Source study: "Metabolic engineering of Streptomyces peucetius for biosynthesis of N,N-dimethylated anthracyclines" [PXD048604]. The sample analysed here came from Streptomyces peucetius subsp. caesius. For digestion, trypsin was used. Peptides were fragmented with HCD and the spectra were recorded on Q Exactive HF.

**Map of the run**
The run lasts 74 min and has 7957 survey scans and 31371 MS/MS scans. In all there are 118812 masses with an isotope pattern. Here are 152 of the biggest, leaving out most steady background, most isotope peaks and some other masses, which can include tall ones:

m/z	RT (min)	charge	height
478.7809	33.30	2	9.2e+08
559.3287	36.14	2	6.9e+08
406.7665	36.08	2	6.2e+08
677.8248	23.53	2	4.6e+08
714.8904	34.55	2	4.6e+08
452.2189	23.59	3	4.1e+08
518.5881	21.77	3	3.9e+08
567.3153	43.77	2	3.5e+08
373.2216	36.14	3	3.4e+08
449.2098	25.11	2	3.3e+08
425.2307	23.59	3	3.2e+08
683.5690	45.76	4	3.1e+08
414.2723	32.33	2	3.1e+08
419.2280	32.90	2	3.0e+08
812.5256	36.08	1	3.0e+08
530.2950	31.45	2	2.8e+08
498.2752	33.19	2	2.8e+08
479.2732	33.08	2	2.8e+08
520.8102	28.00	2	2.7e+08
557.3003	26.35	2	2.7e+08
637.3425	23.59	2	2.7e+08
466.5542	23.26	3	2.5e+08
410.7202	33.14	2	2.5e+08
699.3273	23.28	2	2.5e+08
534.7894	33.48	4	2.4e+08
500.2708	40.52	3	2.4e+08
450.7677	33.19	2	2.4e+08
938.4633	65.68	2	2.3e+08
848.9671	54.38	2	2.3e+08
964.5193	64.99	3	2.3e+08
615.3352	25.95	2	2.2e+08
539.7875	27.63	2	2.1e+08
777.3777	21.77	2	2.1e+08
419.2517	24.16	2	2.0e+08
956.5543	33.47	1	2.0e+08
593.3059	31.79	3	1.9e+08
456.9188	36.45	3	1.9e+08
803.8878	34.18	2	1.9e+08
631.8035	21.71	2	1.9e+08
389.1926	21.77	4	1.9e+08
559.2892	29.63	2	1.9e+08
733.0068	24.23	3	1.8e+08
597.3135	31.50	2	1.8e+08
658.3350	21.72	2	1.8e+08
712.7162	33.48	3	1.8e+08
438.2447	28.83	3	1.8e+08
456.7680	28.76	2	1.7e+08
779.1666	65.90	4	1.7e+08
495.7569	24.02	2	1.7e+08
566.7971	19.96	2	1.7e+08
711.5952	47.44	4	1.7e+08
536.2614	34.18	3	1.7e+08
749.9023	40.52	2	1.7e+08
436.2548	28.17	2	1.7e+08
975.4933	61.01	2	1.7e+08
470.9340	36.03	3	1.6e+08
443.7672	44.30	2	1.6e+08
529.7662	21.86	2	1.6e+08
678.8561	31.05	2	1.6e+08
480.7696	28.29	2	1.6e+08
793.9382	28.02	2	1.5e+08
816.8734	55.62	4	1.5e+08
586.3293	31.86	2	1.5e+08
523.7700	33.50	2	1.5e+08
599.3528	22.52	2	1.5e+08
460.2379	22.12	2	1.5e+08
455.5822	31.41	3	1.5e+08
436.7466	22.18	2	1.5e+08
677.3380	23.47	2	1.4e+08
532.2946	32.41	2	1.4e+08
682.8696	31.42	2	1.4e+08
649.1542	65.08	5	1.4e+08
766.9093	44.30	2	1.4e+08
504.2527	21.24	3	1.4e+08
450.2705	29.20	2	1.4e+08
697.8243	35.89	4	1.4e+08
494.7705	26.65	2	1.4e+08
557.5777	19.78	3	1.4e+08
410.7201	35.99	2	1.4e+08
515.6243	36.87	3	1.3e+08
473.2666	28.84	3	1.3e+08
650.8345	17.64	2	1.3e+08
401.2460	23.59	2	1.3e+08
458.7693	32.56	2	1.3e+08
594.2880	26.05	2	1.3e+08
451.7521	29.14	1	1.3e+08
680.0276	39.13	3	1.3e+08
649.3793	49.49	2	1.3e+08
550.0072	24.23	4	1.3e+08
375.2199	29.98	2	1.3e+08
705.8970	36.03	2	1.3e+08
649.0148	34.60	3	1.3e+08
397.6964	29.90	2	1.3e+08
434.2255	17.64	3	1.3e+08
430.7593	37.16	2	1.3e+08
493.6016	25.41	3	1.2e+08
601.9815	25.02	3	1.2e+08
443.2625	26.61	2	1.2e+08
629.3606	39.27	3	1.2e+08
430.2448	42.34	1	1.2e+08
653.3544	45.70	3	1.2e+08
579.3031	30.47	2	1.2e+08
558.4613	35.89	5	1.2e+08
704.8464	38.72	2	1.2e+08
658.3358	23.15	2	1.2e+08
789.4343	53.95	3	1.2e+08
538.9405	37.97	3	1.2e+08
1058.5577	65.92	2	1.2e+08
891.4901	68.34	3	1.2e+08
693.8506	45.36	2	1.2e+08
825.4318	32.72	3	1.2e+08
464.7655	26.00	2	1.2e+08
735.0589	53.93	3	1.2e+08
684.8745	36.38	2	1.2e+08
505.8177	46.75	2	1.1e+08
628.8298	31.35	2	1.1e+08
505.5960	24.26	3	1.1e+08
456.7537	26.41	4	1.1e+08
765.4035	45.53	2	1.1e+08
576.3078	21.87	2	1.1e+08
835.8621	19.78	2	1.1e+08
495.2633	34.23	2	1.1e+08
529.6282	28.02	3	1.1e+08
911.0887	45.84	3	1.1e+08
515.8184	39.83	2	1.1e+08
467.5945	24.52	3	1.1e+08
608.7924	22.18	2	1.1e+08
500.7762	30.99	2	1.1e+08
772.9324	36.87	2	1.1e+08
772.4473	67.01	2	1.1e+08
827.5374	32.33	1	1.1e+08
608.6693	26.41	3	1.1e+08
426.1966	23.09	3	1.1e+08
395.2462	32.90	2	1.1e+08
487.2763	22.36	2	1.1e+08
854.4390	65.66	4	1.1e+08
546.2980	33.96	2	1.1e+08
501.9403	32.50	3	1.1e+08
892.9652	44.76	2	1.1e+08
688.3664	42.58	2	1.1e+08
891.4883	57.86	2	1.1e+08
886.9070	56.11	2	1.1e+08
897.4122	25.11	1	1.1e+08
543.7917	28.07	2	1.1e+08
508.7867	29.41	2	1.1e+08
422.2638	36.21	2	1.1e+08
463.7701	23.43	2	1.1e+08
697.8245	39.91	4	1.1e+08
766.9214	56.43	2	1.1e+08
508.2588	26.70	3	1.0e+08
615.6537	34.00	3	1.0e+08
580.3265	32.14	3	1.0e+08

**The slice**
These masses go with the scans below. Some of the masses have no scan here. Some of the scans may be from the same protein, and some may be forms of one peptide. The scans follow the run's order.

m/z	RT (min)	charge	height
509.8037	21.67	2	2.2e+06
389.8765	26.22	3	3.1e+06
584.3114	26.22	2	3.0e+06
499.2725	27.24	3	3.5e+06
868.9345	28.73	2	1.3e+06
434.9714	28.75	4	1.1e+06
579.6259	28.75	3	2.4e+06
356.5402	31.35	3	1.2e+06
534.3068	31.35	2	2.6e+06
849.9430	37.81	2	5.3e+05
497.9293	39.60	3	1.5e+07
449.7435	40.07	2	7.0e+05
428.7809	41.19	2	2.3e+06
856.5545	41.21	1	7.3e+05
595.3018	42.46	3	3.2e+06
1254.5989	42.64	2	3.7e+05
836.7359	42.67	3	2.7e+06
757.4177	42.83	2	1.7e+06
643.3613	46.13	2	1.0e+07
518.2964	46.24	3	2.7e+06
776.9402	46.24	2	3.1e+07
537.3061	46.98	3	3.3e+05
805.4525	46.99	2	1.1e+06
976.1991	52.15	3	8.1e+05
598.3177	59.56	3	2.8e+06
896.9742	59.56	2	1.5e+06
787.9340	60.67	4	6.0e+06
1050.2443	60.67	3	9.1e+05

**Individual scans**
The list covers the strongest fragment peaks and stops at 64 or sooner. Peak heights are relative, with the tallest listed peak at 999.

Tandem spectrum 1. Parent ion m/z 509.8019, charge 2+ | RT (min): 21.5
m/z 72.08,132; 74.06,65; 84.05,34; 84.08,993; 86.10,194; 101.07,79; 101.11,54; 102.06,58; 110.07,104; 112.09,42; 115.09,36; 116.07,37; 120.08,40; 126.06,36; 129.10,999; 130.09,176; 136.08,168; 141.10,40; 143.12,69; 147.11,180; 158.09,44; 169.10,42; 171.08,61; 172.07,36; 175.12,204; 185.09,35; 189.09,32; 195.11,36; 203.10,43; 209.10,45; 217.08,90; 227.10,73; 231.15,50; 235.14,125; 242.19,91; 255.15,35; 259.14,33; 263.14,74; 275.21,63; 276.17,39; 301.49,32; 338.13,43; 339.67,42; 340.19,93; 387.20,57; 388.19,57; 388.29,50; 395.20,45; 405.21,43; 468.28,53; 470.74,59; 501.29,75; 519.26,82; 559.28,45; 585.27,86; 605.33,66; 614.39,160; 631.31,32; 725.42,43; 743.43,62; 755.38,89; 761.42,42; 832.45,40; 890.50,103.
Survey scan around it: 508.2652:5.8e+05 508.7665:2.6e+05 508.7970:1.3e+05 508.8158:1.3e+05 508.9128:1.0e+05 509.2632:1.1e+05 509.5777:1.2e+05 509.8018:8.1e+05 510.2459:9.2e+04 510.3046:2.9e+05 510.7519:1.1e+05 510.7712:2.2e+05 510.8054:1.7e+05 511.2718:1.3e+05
Shortlist: {"KFEPELKK": 0.99}
Source protein: DUF7455 domain-containing protein (OGH68_27805, A0ABY6ID09)
Annotation:
immonium E-H2O 84.05
immonium K-NH3 84.08
immonium L/I 86.10
a_1 101.11
immonium E 102.06
immonium F 120.08
y_1-H2O 129.10
y_1-NH3 130.09
y_1 147.11
b_2-NH3 259.14
y_2 275.21
b_2 276.17
int PEL 340.19
b_3-H2O 387.20
b_3-NH3 388.19
y_3 388.29
b_3 405.21
int PELK 468.28
precursor-NH3++ 501.29
y_5 614.39
b_5 631.31
y_6-H2O 725.42
y_6 743.43
y_7 890.50

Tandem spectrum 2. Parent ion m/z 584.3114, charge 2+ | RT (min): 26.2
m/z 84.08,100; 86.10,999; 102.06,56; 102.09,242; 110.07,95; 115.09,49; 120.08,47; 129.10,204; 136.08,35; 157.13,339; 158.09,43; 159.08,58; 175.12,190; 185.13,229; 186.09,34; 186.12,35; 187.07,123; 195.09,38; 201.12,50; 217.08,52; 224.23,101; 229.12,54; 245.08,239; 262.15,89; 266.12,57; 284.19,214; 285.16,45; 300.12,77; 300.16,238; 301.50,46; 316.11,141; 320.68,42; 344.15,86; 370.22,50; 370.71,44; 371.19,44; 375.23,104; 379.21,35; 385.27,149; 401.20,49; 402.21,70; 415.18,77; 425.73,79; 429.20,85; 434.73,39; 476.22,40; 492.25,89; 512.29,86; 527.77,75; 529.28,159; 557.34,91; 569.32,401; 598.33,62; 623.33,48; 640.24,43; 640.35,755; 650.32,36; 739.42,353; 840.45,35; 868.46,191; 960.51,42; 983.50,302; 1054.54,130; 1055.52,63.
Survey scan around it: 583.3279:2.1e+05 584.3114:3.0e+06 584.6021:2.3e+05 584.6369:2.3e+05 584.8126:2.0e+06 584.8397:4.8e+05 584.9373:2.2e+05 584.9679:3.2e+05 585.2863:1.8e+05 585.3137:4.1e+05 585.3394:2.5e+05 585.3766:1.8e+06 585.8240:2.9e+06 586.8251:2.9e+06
Shortlist: {"IADEVAGHLSR": 0.99}
Annotation:
immonium L/I 86.10
immonium E 102.06
immonium H 110.07
a_2 157.13
y_1-NH3 158.09
int AD-CO 159.08
y_1 175.12
b_2 185.13
int AD 187.07
int GH 195.09
int LS 201.12
int DE-CO 217.08
int EV 229.12
int DE 245.08
y_2 262.15
int AGH 266.12
y_5++ 285.16
b_3 300.16
int ADE 316.11
y_6++ 320.68
int DEV 344.15
y_7++ 370.22
y_3 375.23
int AGHL 379.21
a_4 401.20
int ADEV 415.18
y_8-H2O++ 425.73
b_4 429.20
y_8++ 434.73
y_9++ 492.25
y_4 512.29
y_10++ 527.77
y_5 569.32
y_6-NH3 623.33
y_6 640.35
y_7 739.42
y_8 868.46
y_9 983.50
y_10 1054.54

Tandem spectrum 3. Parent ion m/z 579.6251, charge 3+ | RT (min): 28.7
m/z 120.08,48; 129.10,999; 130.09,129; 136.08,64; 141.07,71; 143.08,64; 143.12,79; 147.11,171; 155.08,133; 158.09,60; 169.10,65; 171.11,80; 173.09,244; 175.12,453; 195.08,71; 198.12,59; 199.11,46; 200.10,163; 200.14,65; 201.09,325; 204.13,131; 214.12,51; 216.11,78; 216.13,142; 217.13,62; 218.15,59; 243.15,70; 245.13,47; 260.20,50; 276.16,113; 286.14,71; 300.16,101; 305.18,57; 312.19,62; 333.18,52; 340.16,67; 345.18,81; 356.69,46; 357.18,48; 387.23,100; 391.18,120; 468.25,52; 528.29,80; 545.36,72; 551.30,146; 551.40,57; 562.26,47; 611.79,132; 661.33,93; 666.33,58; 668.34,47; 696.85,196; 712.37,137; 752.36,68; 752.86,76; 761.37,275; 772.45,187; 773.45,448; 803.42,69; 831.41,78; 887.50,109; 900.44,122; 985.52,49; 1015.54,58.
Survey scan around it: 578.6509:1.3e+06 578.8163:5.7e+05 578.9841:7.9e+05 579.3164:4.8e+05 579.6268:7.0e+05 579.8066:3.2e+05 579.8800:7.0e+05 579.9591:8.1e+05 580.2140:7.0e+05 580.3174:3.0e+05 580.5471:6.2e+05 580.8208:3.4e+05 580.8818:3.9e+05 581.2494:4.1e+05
Shortlist: {"SKEAVVNLDDDYGRR": 0.99}
Annotation:
immonium Y 136.08
y_1-NH3 158.09
b_3++ 173.09
y_1 175.12
b_2-H2O 198.12
b_2-NH3 199.11
b_2 216.13
y_4++ 276.16
b_3 345.18
y_6++ 391.18
y_4 551.30
y_9++ 562.26
y_10++ 611.79
y_11++ 661.33
y_5 666.33
y_12++ 696.85
y_13-H2O++ 752.36
y_13-NH3++ 752.86
y_13++ 761.37

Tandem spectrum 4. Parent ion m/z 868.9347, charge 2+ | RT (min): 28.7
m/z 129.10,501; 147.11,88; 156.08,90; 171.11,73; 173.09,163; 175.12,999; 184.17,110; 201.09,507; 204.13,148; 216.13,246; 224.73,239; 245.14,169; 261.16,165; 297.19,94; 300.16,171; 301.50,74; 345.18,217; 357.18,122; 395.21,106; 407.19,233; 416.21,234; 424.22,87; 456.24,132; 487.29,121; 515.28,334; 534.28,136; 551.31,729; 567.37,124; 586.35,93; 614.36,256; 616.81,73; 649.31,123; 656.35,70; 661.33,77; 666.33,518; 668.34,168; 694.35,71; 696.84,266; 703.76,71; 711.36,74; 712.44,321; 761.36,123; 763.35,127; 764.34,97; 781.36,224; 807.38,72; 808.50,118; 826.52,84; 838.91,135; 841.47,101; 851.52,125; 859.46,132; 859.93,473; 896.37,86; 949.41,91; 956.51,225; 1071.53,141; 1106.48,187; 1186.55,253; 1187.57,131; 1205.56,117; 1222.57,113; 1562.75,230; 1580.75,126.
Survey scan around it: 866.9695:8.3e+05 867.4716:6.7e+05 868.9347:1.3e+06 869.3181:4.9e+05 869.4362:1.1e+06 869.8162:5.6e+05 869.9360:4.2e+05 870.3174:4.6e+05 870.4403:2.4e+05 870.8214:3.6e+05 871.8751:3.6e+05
Same neutral mass as scan 3, at another charge and at about the same time. Recurring here: that scan's b_2, b_3, y_1, y_4, y_5, y_11++, y_12++ and y_13++.
Shortlist: {"SKEAVVNLDDDYGRR": 0.99}
Annotation:
int AV 171.11
int EA-CO 173.09
y_1 175.12
int EA 201.09
b_2 216.13
int EAV 300.16
b_3 345.18
b_4 416.21
a_5 487.29
b_5 515.28
y_4-NH3 534.28
y_4 551.31
b_6 614.36
y_5-NH3 649.31
y_11++ 661.33
y_5 666.33
y_12++ 696.84
b_7-NH3 711.36
y_13++ 761.36
y_6-H2O 763.35
y_6-NH3 764.34
y_6 781.36
b_8 841.47
precursor-H2O++ 859.93
y_7 896.37
b_9 956.51
b_10 1071.53
y_9-NH3 1106.48
b_11 1186.55
y_10-NH3 1205.56
y_10 1222.57
b_14 1562.75

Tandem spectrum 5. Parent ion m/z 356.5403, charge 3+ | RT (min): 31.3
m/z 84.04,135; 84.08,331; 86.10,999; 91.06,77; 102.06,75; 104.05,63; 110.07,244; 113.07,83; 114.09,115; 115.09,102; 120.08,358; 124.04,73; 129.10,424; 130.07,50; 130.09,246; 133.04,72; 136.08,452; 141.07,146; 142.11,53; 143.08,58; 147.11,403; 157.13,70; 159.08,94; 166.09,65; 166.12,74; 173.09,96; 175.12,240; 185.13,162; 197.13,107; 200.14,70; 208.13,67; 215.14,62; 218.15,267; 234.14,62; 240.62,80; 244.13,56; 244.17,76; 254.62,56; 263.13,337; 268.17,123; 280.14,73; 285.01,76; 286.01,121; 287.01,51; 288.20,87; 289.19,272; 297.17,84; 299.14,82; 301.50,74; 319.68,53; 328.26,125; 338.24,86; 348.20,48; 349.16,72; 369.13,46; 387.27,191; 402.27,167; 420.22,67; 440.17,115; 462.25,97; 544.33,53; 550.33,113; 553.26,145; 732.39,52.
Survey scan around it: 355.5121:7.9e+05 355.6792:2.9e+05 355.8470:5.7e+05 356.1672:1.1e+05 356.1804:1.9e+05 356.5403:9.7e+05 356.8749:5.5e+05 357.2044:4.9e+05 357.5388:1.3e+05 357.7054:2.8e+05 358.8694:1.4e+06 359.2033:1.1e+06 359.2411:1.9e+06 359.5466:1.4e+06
Shortlist: {"AAHC(cam)LLLAAK": 0.99}
Annotation:
immonium K-NH3 84.08
immonium L/I 86.10
immonium H 110.07
a_2 115.09
y_1-H2O 129.10
y_1-NH3 130.09
immonium C(cam) 133.04
b_2 143.08
y_1 147.11
y_2-H2O 200.14
y_2 218.15
b_3 280.14
y_3 289.19
int AHC(cam) 369.13
y_4 402.27
b_4 440.17
b_5 553.26

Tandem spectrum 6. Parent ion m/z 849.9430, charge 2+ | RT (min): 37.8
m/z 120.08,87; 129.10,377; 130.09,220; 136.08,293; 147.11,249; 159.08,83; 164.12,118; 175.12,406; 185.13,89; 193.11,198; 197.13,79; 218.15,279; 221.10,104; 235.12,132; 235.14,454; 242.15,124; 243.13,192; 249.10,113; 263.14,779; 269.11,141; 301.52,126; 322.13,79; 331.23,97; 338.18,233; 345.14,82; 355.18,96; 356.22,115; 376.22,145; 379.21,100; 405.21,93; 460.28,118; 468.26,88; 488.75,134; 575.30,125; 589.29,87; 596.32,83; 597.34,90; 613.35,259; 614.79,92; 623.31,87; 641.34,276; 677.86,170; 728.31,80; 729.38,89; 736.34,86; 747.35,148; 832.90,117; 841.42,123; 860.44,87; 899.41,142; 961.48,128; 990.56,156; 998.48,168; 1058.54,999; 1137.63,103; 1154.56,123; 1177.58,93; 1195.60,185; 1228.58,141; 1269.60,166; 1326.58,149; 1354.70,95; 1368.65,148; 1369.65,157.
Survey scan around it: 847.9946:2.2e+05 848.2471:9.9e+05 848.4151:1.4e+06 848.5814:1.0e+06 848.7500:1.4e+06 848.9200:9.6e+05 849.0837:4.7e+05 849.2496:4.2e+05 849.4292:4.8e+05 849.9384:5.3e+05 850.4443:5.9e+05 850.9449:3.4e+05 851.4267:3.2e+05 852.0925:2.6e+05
Shortlist: {"VYIQHPTLGDDELAK": 0.99}
Annotation:
y_1-H2O 129.10
y_1-NH3 130.09
immonium Y 136.08
y_1 147.11
int LA 185.13
y_2 218.15
int HP 235.12
a_2 235.14
int IQ 242.15
int EL 243.13
b_2 263.14
y_3 331.23
b_3 376.22
int IQH 379.21
int YIQ 405.21
y_4 460.28
y_5 575.30
y_11-H2O++ 589.29
a_5 613.35
b_5 641.34
y_7 747.35
precursor-NH3++ 841.42
y_8 860.44
y_9 961.48
y_10 1058.54
y_11-H2O 1177.58
y_11 1195.60
b_12 1368.65
b_12 13C 1369.65

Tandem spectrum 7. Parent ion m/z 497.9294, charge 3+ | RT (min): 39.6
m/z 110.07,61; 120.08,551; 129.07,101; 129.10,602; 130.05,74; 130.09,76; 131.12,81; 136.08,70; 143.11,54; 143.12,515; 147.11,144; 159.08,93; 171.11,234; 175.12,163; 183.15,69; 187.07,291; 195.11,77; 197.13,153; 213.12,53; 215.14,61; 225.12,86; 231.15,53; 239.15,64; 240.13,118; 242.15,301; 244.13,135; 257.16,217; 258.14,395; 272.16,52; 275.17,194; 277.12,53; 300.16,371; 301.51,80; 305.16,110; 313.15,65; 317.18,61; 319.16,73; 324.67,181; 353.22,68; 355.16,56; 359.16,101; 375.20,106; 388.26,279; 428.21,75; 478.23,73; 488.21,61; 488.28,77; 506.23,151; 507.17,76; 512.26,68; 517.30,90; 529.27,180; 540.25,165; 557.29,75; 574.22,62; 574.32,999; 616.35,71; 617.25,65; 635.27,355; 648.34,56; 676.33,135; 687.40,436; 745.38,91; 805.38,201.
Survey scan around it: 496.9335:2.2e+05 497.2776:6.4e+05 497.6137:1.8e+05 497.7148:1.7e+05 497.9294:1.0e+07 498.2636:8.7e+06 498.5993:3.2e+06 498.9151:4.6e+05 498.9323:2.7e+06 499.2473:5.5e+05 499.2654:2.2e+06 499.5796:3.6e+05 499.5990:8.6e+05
Shortlist: {"AVKDDFEIGELQK": 0.99}
Annotation:
immonium F 120.08
y_1-H2O 129.10
y_1-NH3 130.09
a_2 143.12
y_1 147.11
int GE-CO 159.08
b_2 171.11
int GE 187.07
int LQ 242.15
int KD 244.13
y_2-H2O 257.16
y_2-NH3 258.14
y_2 275.17
int FE 277.12
int EIG 300.16
int KDD 359.16
y_3 388.26
int GELQ 428.21
int DDFE 507.17
y_4 517.30
b_5 529.27
y_5-NH3 557.29
y_5 574.32
a_6 648.34
b_6 676.33
y_6 687.40
b_7 805.38

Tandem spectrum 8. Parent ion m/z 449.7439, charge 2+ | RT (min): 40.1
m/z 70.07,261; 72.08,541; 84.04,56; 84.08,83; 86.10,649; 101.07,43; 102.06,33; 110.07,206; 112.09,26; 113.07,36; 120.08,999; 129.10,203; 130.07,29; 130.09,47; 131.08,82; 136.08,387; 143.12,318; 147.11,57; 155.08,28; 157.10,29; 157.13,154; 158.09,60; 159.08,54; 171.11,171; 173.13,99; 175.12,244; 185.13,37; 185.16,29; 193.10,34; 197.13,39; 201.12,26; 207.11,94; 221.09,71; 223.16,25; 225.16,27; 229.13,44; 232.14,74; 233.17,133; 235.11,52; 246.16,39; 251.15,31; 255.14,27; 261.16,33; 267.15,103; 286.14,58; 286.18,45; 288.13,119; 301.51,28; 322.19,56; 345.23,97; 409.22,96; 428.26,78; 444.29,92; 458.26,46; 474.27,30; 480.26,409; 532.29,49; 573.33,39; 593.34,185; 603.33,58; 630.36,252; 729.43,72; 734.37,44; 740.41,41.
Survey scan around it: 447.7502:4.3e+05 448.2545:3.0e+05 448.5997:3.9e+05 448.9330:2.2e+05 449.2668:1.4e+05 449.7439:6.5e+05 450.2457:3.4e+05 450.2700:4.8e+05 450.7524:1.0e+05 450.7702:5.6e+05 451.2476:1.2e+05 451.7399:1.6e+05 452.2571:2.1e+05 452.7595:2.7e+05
Shortlist: {"ASFLAYAR": 0.99}
Annotation:
immonium L/I 86.10
immonium R-NH3 112.09
immonium F 120.08
a_2 131.08
immonium Y 136.08
int LA-CO 157.13
y_1-NH3 158.09
b_2 159.08
y_1 175.12
int LA 185.13
int SF-CO 207.11
y_2-NH3 229.13
int FL-CO 233.17
int SF 235.11
y_2 246.16
int FL 261.16
b_3-H2O 288.13
y_3 409.22
y_4 480.26
y_5 593.34
y_6 740.41
Probably co-isolated: GLVGEVIGR (2+), giving b_2 171.11, y_2 232.14, y_3 345.23, y_4 444.29, y_5 573.33, y_6 630.36, y_7 729.43

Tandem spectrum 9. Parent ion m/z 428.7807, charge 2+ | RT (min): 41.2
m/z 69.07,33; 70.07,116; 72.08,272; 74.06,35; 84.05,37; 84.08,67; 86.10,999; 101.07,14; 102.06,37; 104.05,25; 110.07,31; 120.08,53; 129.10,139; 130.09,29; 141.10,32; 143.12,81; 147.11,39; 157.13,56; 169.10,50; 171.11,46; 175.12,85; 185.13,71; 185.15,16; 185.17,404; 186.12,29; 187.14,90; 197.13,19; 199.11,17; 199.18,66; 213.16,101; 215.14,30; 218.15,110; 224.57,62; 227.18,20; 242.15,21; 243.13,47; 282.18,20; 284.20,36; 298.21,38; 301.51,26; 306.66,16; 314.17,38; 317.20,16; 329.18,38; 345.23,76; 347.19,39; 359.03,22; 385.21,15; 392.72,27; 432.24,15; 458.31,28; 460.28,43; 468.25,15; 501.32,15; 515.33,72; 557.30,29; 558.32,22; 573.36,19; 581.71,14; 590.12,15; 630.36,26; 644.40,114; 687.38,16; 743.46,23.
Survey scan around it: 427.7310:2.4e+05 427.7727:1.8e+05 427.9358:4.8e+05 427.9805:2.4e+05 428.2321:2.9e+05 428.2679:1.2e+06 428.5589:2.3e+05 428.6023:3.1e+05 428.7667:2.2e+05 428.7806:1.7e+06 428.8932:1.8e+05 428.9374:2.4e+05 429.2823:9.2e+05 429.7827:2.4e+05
Shortlist: {"IVALLEAK": 0.95}
Source protein: MarR family transcriptional regulator (OGH68_16050, A0ABY6I7X9)
Annotation:
immonium V 72.08
immonium E-H2O 84.05
immonium K-NH3 84.08
immonium L/I 86.10
immonium E 102.06
y_1-H2O 129.10
y_1-NH3 130.09
int VA-CO 143.12
y_1 147.11
int AL-CO 157.13
int VA 171.11
int AL 185.13
a_2 185.17
int LL-CO 199.18
b_2 213.16
int LE-CO 215.14
y_2 218.15
int LL 227.18
int LE 243.13
b_3 284.20
int ALL 298.21
int LEA 314.17
y_3-H2O 329.18
y_3 347.19
y_4 460.28
y_5 573.36
y_6 644.40
y_7 743.46

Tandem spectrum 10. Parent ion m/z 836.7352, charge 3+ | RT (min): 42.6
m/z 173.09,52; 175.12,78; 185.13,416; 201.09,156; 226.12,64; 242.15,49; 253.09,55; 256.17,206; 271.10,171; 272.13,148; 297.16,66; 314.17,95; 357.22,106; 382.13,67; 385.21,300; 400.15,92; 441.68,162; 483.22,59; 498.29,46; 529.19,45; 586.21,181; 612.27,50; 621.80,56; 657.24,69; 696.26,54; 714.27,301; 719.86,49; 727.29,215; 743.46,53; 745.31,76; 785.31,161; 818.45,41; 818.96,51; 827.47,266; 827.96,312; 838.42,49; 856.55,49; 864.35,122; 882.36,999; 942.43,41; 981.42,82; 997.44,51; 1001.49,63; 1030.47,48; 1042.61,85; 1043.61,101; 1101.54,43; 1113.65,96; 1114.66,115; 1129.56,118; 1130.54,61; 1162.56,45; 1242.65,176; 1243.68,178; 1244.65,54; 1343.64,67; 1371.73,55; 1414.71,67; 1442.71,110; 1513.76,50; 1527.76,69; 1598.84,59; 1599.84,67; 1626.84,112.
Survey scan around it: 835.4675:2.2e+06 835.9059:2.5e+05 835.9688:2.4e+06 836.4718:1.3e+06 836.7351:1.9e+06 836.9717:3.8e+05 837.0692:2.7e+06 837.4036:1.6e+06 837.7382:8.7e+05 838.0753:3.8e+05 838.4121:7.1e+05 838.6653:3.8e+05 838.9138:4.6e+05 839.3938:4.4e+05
Shortlist: {"IAAEIQDETDRLTAVPAGAGEEDH": 0.99}
Source protein: DUF7455 domain-containing protein (OGH68_27805, A0ABY6ID09)
Annotation:
int TA 173.09
b_2 185.13
int AE 201.09
int PAG 226.12
int IQ 242.15
y_2-H2O 253.09
b_3 256.17
y_2 271.10
int AAE 272.13
int PAGA 297.16
int AEI 314.17
a_4 357.22
y_3-H2O 382.13
b_4 385.21
y_3 400.15
y_9++ 441.68
int PAGAGE 483.22
b_5 498.29
y_4 529.19
y_5 586.21
b_11++ 621.80
y_6 657.24
y_7-H2O 696.26
y_7 714.27
b_13-H2O++ 719.86
y_8 785.31
y_9-H2O 864.35
y_9 882.36
y_10 981.42
y_19-NH3++ 997.44
b_14 1527.76
a_15 1598.84
a_15 13C 1599.84
b_15 1626.84

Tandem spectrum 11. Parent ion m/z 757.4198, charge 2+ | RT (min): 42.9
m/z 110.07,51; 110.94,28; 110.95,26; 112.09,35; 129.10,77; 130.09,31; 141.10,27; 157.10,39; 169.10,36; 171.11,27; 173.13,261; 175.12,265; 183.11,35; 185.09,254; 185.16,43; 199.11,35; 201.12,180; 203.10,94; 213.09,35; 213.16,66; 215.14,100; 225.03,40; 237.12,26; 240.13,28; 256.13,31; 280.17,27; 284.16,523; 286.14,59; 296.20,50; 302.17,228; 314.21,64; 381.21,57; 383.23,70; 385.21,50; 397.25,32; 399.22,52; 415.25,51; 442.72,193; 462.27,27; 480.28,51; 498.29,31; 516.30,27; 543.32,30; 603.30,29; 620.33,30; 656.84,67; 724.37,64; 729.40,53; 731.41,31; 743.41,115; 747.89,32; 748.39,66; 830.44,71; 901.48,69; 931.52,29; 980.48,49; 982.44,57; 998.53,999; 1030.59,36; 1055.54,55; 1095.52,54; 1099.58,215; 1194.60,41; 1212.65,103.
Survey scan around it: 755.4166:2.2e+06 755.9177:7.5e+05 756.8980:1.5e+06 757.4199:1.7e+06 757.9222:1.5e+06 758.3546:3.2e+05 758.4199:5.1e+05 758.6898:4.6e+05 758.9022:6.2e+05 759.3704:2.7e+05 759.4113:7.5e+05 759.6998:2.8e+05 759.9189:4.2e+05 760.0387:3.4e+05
Shortlist: {"TTVLTPASPLTAADR": 0.99}
Source protein: DUF7455 domain-containing protein (OGH68_27805, A0ABY6ID09)
Annotation:
immonium R-NH3 112.09
int PA-CO 141.10
int PA 169.10
int TP-CO 171.11
int TV-CO 173.13
y_1 175.12
int TV-H2O 183.11
b_2-H2O 185.09
int VL-CO 185.16
int TP 199.11
int TV 201.12
b_2 203.10
int VL 213.16
int LT 215.14
int PAS 256.13
b_3-H2O 284.16
int TVL-H2O 296.20
b_3 302.17
int TVL 314.21
int LTPA 383.23
b_4-H2O 397.25
int SPLT 399.22
b_4 415.25
y_9-NH3++ 442.72
b_5-H2O 498.29
b_5 516.30
y_7 743.41
y_8 830.44
y_9 901.48
y_10 998.53
y_11 1099.58
y_12 1212.65

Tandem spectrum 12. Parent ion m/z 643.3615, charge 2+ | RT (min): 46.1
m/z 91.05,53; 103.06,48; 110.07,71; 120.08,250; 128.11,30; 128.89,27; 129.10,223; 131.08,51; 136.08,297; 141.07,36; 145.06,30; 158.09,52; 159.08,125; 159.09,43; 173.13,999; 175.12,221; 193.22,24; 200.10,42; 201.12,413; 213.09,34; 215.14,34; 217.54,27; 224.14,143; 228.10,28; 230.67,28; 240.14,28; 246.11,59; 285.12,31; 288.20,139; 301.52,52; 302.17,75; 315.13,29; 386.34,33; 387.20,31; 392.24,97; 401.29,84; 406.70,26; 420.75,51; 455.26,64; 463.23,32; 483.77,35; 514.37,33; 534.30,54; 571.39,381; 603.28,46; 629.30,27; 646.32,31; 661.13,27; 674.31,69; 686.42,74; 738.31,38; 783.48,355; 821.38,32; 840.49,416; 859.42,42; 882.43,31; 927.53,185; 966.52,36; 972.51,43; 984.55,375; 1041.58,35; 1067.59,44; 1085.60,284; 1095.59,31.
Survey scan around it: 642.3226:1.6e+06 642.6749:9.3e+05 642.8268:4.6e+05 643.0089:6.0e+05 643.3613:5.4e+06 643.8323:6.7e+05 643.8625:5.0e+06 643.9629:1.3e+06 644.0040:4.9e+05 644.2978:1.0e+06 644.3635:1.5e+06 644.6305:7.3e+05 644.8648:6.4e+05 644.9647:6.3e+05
Shortlist: {"SLTGSGPDGLILR": 0.99}
Annotation:
int TG-CO 131.08
int TG-H2O 141.07
int GS 145.06
y_1-NH3 158.09
int TG 159.08
a_2 173.13
y_1 175.12
b_2 201.12
int PD 213.09
int LT 215.14
int TGS-H2O 228.10
int TGS 246.11
y_2 288.20
b_3 302.17
y_7++ 392.24
y_3 401.29
y_8++ 420.75
y_9-H2O++ 455.26
y_10-H2O++ 483.77
y_4 514.37
y_11-H2O++ 534.30
y_5 571.39
y_6 686.42
y_7 783.48
y_8 840.49
y_9 927.53
y_10 984.55
y_11-H2O 1067.59
y_11 1085.60

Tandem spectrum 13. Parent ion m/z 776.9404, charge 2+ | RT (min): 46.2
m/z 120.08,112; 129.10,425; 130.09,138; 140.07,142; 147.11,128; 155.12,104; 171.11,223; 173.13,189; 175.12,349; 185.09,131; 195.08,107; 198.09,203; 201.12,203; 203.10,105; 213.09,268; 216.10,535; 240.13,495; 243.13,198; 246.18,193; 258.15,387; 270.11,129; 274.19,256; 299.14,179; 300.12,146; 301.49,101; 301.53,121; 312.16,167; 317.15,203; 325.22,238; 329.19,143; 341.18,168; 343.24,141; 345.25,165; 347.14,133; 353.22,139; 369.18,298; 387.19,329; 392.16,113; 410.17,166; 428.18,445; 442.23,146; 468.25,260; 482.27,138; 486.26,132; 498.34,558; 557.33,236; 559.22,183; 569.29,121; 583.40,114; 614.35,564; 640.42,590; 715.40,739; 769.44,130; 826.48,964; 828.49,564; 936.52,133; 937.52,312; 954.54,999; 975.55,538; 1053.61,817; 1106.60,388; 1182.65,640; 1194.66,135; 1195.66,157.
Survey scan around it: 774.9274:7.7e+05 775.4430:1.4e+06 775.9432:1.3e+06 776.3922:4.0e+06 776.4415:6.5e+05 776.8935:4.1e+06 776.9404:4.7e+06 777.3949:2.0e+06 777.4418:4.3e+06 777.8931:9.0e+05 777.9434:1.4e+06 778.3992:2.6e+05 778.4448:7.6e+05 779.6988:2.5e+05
Shortlist: {"IGSIEVQGEGPLVVR": 0.99}
Annotation:
b_2 171.11
y_1 175.12
b_3-H2O 240.13
b_3 258.15
y_2 274.19
b_4-H2O 353.22
int GSIE 387.19
b_5-H2O 482.27
y_5 583.40
y_6 640.42
y_8 826.48
y_9-H2O 936.52
y_9-NH3 937.52
y_9 954.54
y_10 1053.61
y_11 1182.65
Probably co-isolated: ETSQMFITGPDVVK (2+), giving y_1 147.11, y_2 246.18, y_3 345.25, y_5 557.33, y_6 614.35, y_7 715.40, y_8 828.49, y_9 975.55, y_10 1106.60

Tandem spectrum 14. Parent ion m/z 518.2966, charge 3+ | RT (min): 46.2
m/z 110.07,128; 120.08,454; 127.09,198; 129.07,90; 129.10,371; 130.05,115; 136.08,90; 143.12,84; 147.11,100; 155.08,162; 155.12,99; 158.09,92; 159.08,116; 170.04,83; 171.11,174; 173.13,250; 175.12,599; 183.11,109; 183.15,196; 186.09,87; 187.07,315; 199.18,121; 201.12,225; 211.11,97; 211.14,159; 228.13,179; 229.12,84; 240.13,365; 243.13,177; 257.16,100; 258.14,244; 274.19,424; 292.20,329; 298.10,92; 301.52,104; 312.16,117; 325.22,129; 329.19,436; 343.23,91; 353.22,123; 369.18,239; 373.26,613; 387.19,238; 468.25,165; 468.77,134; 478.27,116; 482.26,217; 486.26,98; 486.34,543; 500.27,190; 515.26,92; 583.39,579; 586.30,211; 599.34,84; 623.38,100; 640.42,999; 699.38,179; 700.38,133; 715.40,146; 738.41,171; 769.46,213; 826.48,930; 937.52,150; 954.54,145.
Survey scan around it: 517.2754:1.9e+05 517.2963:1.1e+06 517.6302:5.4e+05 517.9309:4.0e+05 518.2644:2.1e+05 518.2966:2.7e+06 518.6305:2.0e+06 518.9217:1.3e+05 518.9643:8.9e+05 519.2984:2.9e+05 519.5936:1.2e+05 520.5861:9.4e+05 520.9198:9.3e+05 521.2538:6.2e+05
Same neutral mass as scan 13, at another charge and at about the same time. Shared peaks include scan 13's b_2, b_3, y_1, y_2, y_5, y_6, y_8 and y_9.
Shortlist: {"IGSIEVQGEGPLVVR": 0.99}
Annotation:
int GP-CO 127.09
a_2 143.12
int GP 155.08
y_1-NH3 158.09
int GE-CO 159.08
b_2 171.11
int SI-CO 173.13
y_1 175.12
int SI-H2O 183.11
int PL-CO 183.15
int QG 186.09
int GE 187.07
int SI 201.12
int EV-H2O 211.11
int PL 211.14
int VQ 228.13
int EV 229.12
b_3-H2O 240.13
int IE 243.13
y_2-NH3 257.16
b_3 258.14
y_2 274.19
y_5++ 292.20
b_4-H2O 353.22
y_3 373.26
int GSIE 387.19
y_9-H2O++ 468.77
b_5-H2O 482.26
y_4 486.34
b_5 500.27
y_5 583.39
b_6 599.34
y_6-NH3 623.38
y_6 640.42
y_7 769.46
y_8 826.48
y_9-NH3 937.52
y_9 954.54

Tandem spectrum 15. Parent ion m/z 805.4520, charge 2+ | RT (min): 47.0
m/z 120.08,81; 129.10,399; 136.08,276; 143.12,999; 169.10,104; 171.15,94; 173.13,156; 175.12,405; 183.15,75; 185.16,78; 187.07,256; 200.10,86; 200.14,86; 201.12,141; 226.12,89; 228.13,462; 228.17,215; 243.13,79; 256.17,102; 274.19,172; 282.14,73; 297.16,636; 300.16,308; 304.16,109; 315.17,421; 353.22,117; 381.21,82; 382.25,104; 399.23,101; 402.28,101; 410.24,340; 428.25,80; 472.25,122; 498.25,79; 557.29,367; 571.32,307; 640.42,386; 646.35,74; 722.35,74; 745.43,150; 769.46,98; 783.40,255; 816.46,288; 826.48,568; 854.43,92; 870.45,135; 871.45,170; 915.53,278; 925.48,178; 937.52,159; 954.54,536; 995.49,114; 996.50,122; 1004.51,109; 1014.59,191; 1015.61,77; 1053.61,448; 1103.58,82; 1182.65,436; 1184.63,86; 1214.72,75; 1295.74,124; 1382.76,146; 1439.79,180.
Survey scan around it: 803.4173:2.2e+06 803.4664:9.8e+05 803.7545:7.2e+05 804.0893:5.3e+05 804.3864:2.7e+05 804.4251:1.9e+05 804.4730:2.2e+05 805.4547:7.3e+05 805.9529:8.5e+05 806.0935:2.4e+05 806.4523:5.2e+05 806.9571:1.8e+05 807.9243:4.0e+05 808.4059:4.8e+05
Relative to scan 14, the neutral mass is about 57.02 Da heavier. Recurring here: that scan's y_1, y_2, y_6, y_7, y_8 and y_9. Moved by the same mass: that scan's b_2 to 228.13, b_3 to 315.17, b_5 to 557.29.
Shortlist: {"(cam)-IGSIEVQGEGPLVVR": 0.85, "anything else": 0.15}
Annotation:
a_1 143.12
int SI-CO 173.13
y_1 175.12
int GE 187.07
a_2 200.14
int SI 201.12
b_2 228.13
int IE 243.13
y_2 274.19
b_3-H2O 297.16
b_3 315.17
b_4-H2O 410.24
b_4 428.25
b_5 557.29
y_6 640.42
y_7 769.46
y_8 826.48
y_9-NH3 937.52
y_9 954.54
y_10 1053.61
y_11 1182.65
y_12 1295.74
y_13 1382.76
y_14 1439.79

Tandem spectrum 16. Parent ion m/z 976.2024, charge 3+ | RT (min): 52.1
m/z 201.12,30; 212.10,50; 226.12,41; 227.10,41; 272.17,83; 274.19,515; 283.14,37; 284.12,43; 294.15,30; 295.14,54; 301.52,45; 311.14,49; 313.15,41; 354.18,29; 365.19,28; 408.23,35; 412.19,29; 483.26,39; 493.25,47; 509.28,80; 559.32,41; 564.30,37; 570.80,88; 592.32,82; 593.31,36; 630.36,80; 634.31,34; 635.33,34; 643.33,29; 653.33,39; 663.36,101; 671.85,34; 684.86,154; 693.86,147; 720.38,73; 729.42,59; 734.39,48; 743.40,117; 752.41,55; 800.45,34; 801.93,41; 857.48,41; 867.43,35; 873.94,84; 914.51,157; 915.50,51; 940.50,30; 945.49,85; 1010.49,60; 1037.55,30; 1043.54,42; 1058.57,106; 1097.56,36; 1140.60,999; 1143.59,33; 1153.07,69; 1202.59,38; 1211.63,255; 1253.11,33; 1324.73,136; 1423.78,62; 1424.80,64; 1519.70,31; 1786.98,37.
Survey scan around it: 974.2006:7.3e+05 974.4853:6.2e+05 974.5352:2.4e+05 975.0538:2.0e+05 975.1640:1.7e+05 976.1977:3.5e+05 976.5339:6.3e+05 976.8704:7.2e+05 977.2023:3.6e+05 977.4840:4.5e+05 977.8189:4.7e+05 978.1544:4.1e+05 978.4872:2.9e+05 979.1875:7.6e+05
Shortlist: {"VGHAQVAGPGALSGTTVVLAPEGGAVAAVDVR": 0.99}
Annotation:
int LS 201.12
int GPG 212.10
int AGP 226.12
int PE 227.10
y_2 274.19
int AGPG 283.14
int PEG 284.12
b_3 294.15
b_4 365.19
int PEGGA 412.19
int PGALSG 483.26
b_5 493.25
y_5 559.32
b_13-H2O++ 564.30
y_12++ 570.80
b_6 592.32
b_14-NH3++ 593.31
y_6 630.36
b_15-H2O++ 643.33
b_7 663.36
b_16-H2O++ 693.86
b_8 720.38
y_7 729.42
b_17-H2O++ 743.40
b_17++ 752.41
y_8 800.45
b_18++ 801.93
y_9 857.48
y_10 914.51
b_11 945.49
y_11 1043.54
b_12 1058.57
y_12 1140.60
y_13 1211.63
y_14 1324.73
y_15 1423.78
b_20 1786.98

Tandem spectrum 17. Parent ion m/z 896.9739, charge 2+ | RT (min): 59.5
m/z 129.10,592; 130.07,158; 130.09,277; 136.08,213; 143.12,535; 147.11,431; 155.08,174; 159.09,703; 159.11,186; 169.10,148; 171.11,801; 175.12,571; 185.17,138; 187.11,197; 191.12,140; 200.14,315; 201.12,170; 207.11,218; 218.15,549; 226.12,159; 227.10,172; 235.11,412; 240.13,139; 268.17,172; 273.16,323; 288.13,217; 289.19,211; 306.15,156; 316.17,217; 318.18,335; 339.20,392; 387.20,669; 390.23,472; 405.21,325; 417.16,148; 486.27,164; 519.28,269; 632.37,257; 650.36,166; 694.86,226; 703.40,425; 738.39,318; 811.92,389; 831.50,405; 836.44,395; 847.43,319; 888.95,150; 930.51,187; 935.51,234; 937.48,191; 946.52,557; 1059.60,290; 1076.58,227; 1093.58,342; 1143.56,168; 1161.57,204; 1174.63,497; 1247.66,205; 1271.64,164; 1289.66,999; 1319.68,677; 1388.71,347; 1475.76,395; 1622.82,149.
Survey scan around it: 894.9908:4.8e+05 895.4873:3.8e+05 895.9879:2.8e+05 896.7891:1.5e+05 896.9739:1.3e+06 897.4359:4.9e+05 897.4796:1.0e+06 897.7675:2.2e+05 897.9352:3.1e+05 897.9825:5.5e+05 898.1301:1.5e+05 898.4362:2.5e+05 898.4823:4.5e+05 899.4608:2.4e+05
Shortlist: {"VAFSVDDIDKALETAAK": 0.99}
Annotation:
y_1-H2O 129.10
y_1-NH3 130.09
a_2 143.12
y_1 147.11
int SV-CO 159.11
int SV-H2O 169.10
b_2 171.11
int SV 187.11
y_2-H2O 200.14
y_2-NH3 201.12
int FS-CO 207.11
y_2 218.15
int FS 235.11
int AFS-H2O 288.13
y_3 289.19
int AFS 306.15
b_3 318.18
b_4-H2O 387.20
y_4 390.23
b_4 405.21
int SVDD 417.16
b_5-H2O 486.27
y_5 519.28
y_6 632.37
y_13++ 694.86
y_7 703.40
y_14++ 738.39
y_15++ 811.92
y_8 831.50
y_9 946.52
y_10 1059.60
b_11-H2O 1143.56
y_11 1174.63
y_12-H2O 1271.64
y_12 1289.66
y_13 1388.71
y_14 1475.76
y_15 1622.82
Probably co-isolated: WSSNPEGTVWTFNLR (2+), giving y_1 175.12, y_5 650.36, y_6 836.44, y_7 935.51, y_9 1093.58, y_11 1319.68

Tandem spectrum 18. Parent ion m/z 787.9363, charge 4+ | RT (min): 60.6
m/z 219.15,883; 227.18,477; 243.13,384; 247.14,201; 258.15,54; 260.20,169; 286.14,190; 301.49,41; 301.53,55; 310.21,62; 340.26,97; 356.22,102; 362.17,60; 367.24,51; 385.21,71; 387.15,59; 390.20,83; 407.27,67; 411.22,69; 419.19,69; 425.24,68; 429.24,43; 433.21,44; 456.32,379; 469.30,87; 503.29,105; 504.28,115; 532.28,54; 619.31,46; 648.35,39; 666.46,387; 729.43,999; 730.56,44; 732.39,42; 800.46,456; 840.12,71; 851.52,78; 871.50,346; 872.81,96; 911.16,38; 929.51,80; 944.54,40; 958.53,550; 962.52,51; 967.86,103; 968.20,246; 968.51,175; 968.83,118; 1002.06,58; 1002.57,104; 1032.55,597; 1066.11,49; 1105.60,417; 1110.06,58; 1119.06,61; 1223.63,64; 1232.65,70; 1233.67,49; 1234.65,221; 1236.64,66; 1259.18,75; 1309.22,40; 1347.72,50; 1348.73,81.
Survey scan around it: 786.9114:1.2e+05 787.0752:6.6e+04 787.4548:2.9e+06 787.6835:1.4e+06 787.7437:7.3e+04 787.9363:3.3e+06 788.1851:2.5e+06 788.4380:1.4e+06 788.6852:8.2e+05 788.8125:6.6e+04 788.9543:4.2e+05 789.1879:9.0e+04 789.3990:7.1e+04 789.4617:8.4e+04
Shortlist: {"FVDGIVGDDVKDADGRLHTGITSIPLPVLK isolated at M+1": 0.90}
Annotation:
a_2 219.15
b_2 247.14
y_2 260.20
int DGI 286.14
int LPV 310.21
b_3 362.17
int VDGI 385.21
int VGDD 387.15
int PLPV 407.27
b_4 419.19
y_4 456.32
a_5 504.28
b_5 532.28
y_6 666.46
y_16++ 851.52
y_25+++ 872.81
y_27+++ 929.51
y_18++ 944.54
y_28+++ 967.86
y_19++ 1002.06
y_19++ 13C 1002.57
y_20++ 1066.11
y_24++ 1259.18

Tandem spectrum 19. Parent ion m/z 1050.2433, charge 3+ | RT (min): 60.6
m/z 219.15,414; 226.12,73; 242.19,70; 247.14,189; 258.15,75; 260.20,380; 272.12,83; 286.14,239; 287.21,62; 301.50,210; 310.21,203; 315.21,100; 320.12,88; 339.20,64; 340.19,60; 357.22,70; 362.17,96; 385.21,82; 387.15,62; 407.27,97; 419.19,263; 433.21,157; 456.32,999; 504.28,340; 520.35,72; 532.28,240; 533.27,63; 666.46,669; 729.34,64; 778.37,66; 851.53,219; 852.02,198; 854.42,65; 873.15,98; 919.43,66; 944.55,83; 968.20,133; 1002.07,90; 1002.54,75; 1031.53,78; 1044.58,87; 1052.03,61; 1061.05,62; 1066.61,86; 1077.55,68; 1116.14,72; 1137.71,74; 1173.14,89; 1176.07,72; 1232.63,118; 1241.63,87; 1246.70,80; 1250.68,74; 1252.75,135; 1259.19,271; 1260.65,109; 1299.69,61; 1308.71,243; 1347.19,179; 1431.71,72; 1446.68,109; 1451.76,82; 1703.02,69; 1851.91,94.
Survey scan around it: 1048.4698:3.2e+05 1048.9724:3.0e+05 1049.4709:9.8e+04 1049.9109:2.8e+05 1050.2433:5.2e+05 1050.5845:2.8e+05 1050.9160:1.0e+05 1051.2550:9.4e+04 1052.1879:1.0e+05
Shortlist: {"FVDGIVGDDVKDADGRLHTGITSIPLPVLK isolated at M+1": 0.90}
Annotation:
a_2 219.15
y_2-H2O 242.19
b_2 247.14
y_2 260.20
int VDG 272.12
int DGI 286.14
int LPV 310.21
b_3 362.17
int VDGI 385.21
int VGDD 387.15
int PLPV 407.27
b_4 419.19
y_4 456.32
a_5 504.28
b_5 532.28
y_6 666.46
y_16++ 851.53
y_18++ 944.55
y_19++ 1002.07
y_11 1137.71
b_23-H2O++ 1176.07
b_24-H2O++ 1232.63
b_24++ 1241.63
y_24-NH3++ 1250.68
y_24++ 1259.19
y_25++ 1308.71
b_14 1446.68

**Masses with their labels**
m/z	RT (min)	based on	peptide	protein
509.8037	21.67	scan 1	KFEPELKK	DUF7455 domain-containing protein (A0ABY6ID09)
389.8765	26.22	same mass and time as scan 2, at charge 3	IADEVAGHLSR	-
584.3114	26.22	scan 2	IADEVAGHLSR	-
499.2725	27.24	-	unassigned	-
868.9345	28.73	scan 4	SKEAVVNLDDDYGRR	-
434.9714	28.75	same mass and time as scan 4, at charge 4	SKEAVVNLDDDYGRR	-
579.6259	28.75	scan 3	SKEAVVNLDDDYGRR	-
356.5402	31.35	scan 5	AAHC(cam)LLLAAK	-
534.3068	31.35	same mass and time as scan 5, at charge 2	AAHC(cam)LLLAAK	-
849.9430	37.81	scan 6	VYIQHPTLGDDELAK	-
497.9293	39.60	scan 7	AVKDDFEIGELQK	-
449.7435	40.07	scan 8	ASFLAYAR	-
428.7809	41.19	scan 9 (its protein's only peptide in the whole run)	IVALLEAK	MarR family transcriptional regulator (A0ABY6I7X9) (rests on one peptide)
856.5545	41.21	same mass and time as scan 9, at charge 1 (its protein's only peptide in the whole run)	IVALLEAK	MarR family transcriptional regulator (A0ABY6I7X9) (rests on one peptide)
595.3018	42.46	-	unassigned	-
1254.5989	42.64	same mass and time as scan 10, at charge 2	IAAEIQDETDRLTAVPAGAGEEDH	DUF7455 domain-containing protein (A0ABY6ID09)
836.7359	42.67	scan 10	IAAEIQDETDRLTAVPAGAGEEDH	DUF7455 domain-containing protein (A0ABY6ID09)
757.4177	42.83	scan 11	TTVLTPASPLTAADR	DUF7455 domain-containing protein (A0ABY6ID09)
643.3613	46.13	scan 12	SLTGSGPDGLILR	-
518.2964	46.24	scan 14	IGSIEVQGEGPLVVR	-
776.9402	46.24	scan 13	IGSIEVQGEGPLVVR	-
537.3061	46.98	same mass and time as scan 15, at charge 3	(cam)-IGSIEVQGEGPLVVR	-
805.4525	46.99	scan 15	(cam)-IGSIEVQGEGPLVVR	-
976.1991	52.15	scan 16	VGHAQVAGPGALSGTTVVLAPEGGAVAAVDVR	-
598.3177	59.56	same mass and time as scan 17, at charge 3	VAFSVDDIDKALETAAK	-
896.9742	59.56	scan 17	VAFSVDDIDKALETAAK	-
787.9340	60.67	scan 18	FVDGIVGDDVKDADGRLHTGITSIPLPVLK isolated at M+1	-
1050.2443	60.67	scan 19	FVDGIVGDDVKDADGRLHTGITSIPLPVLK isolated at M+1	-

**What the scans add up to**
- Scans 1, 10 and 11: 3 peptides of DUF7455 domain-containing protein (OGH68_27805, A0ABY6ID09). These scans cover residues 2-16 and 45-76 of its 76 residues.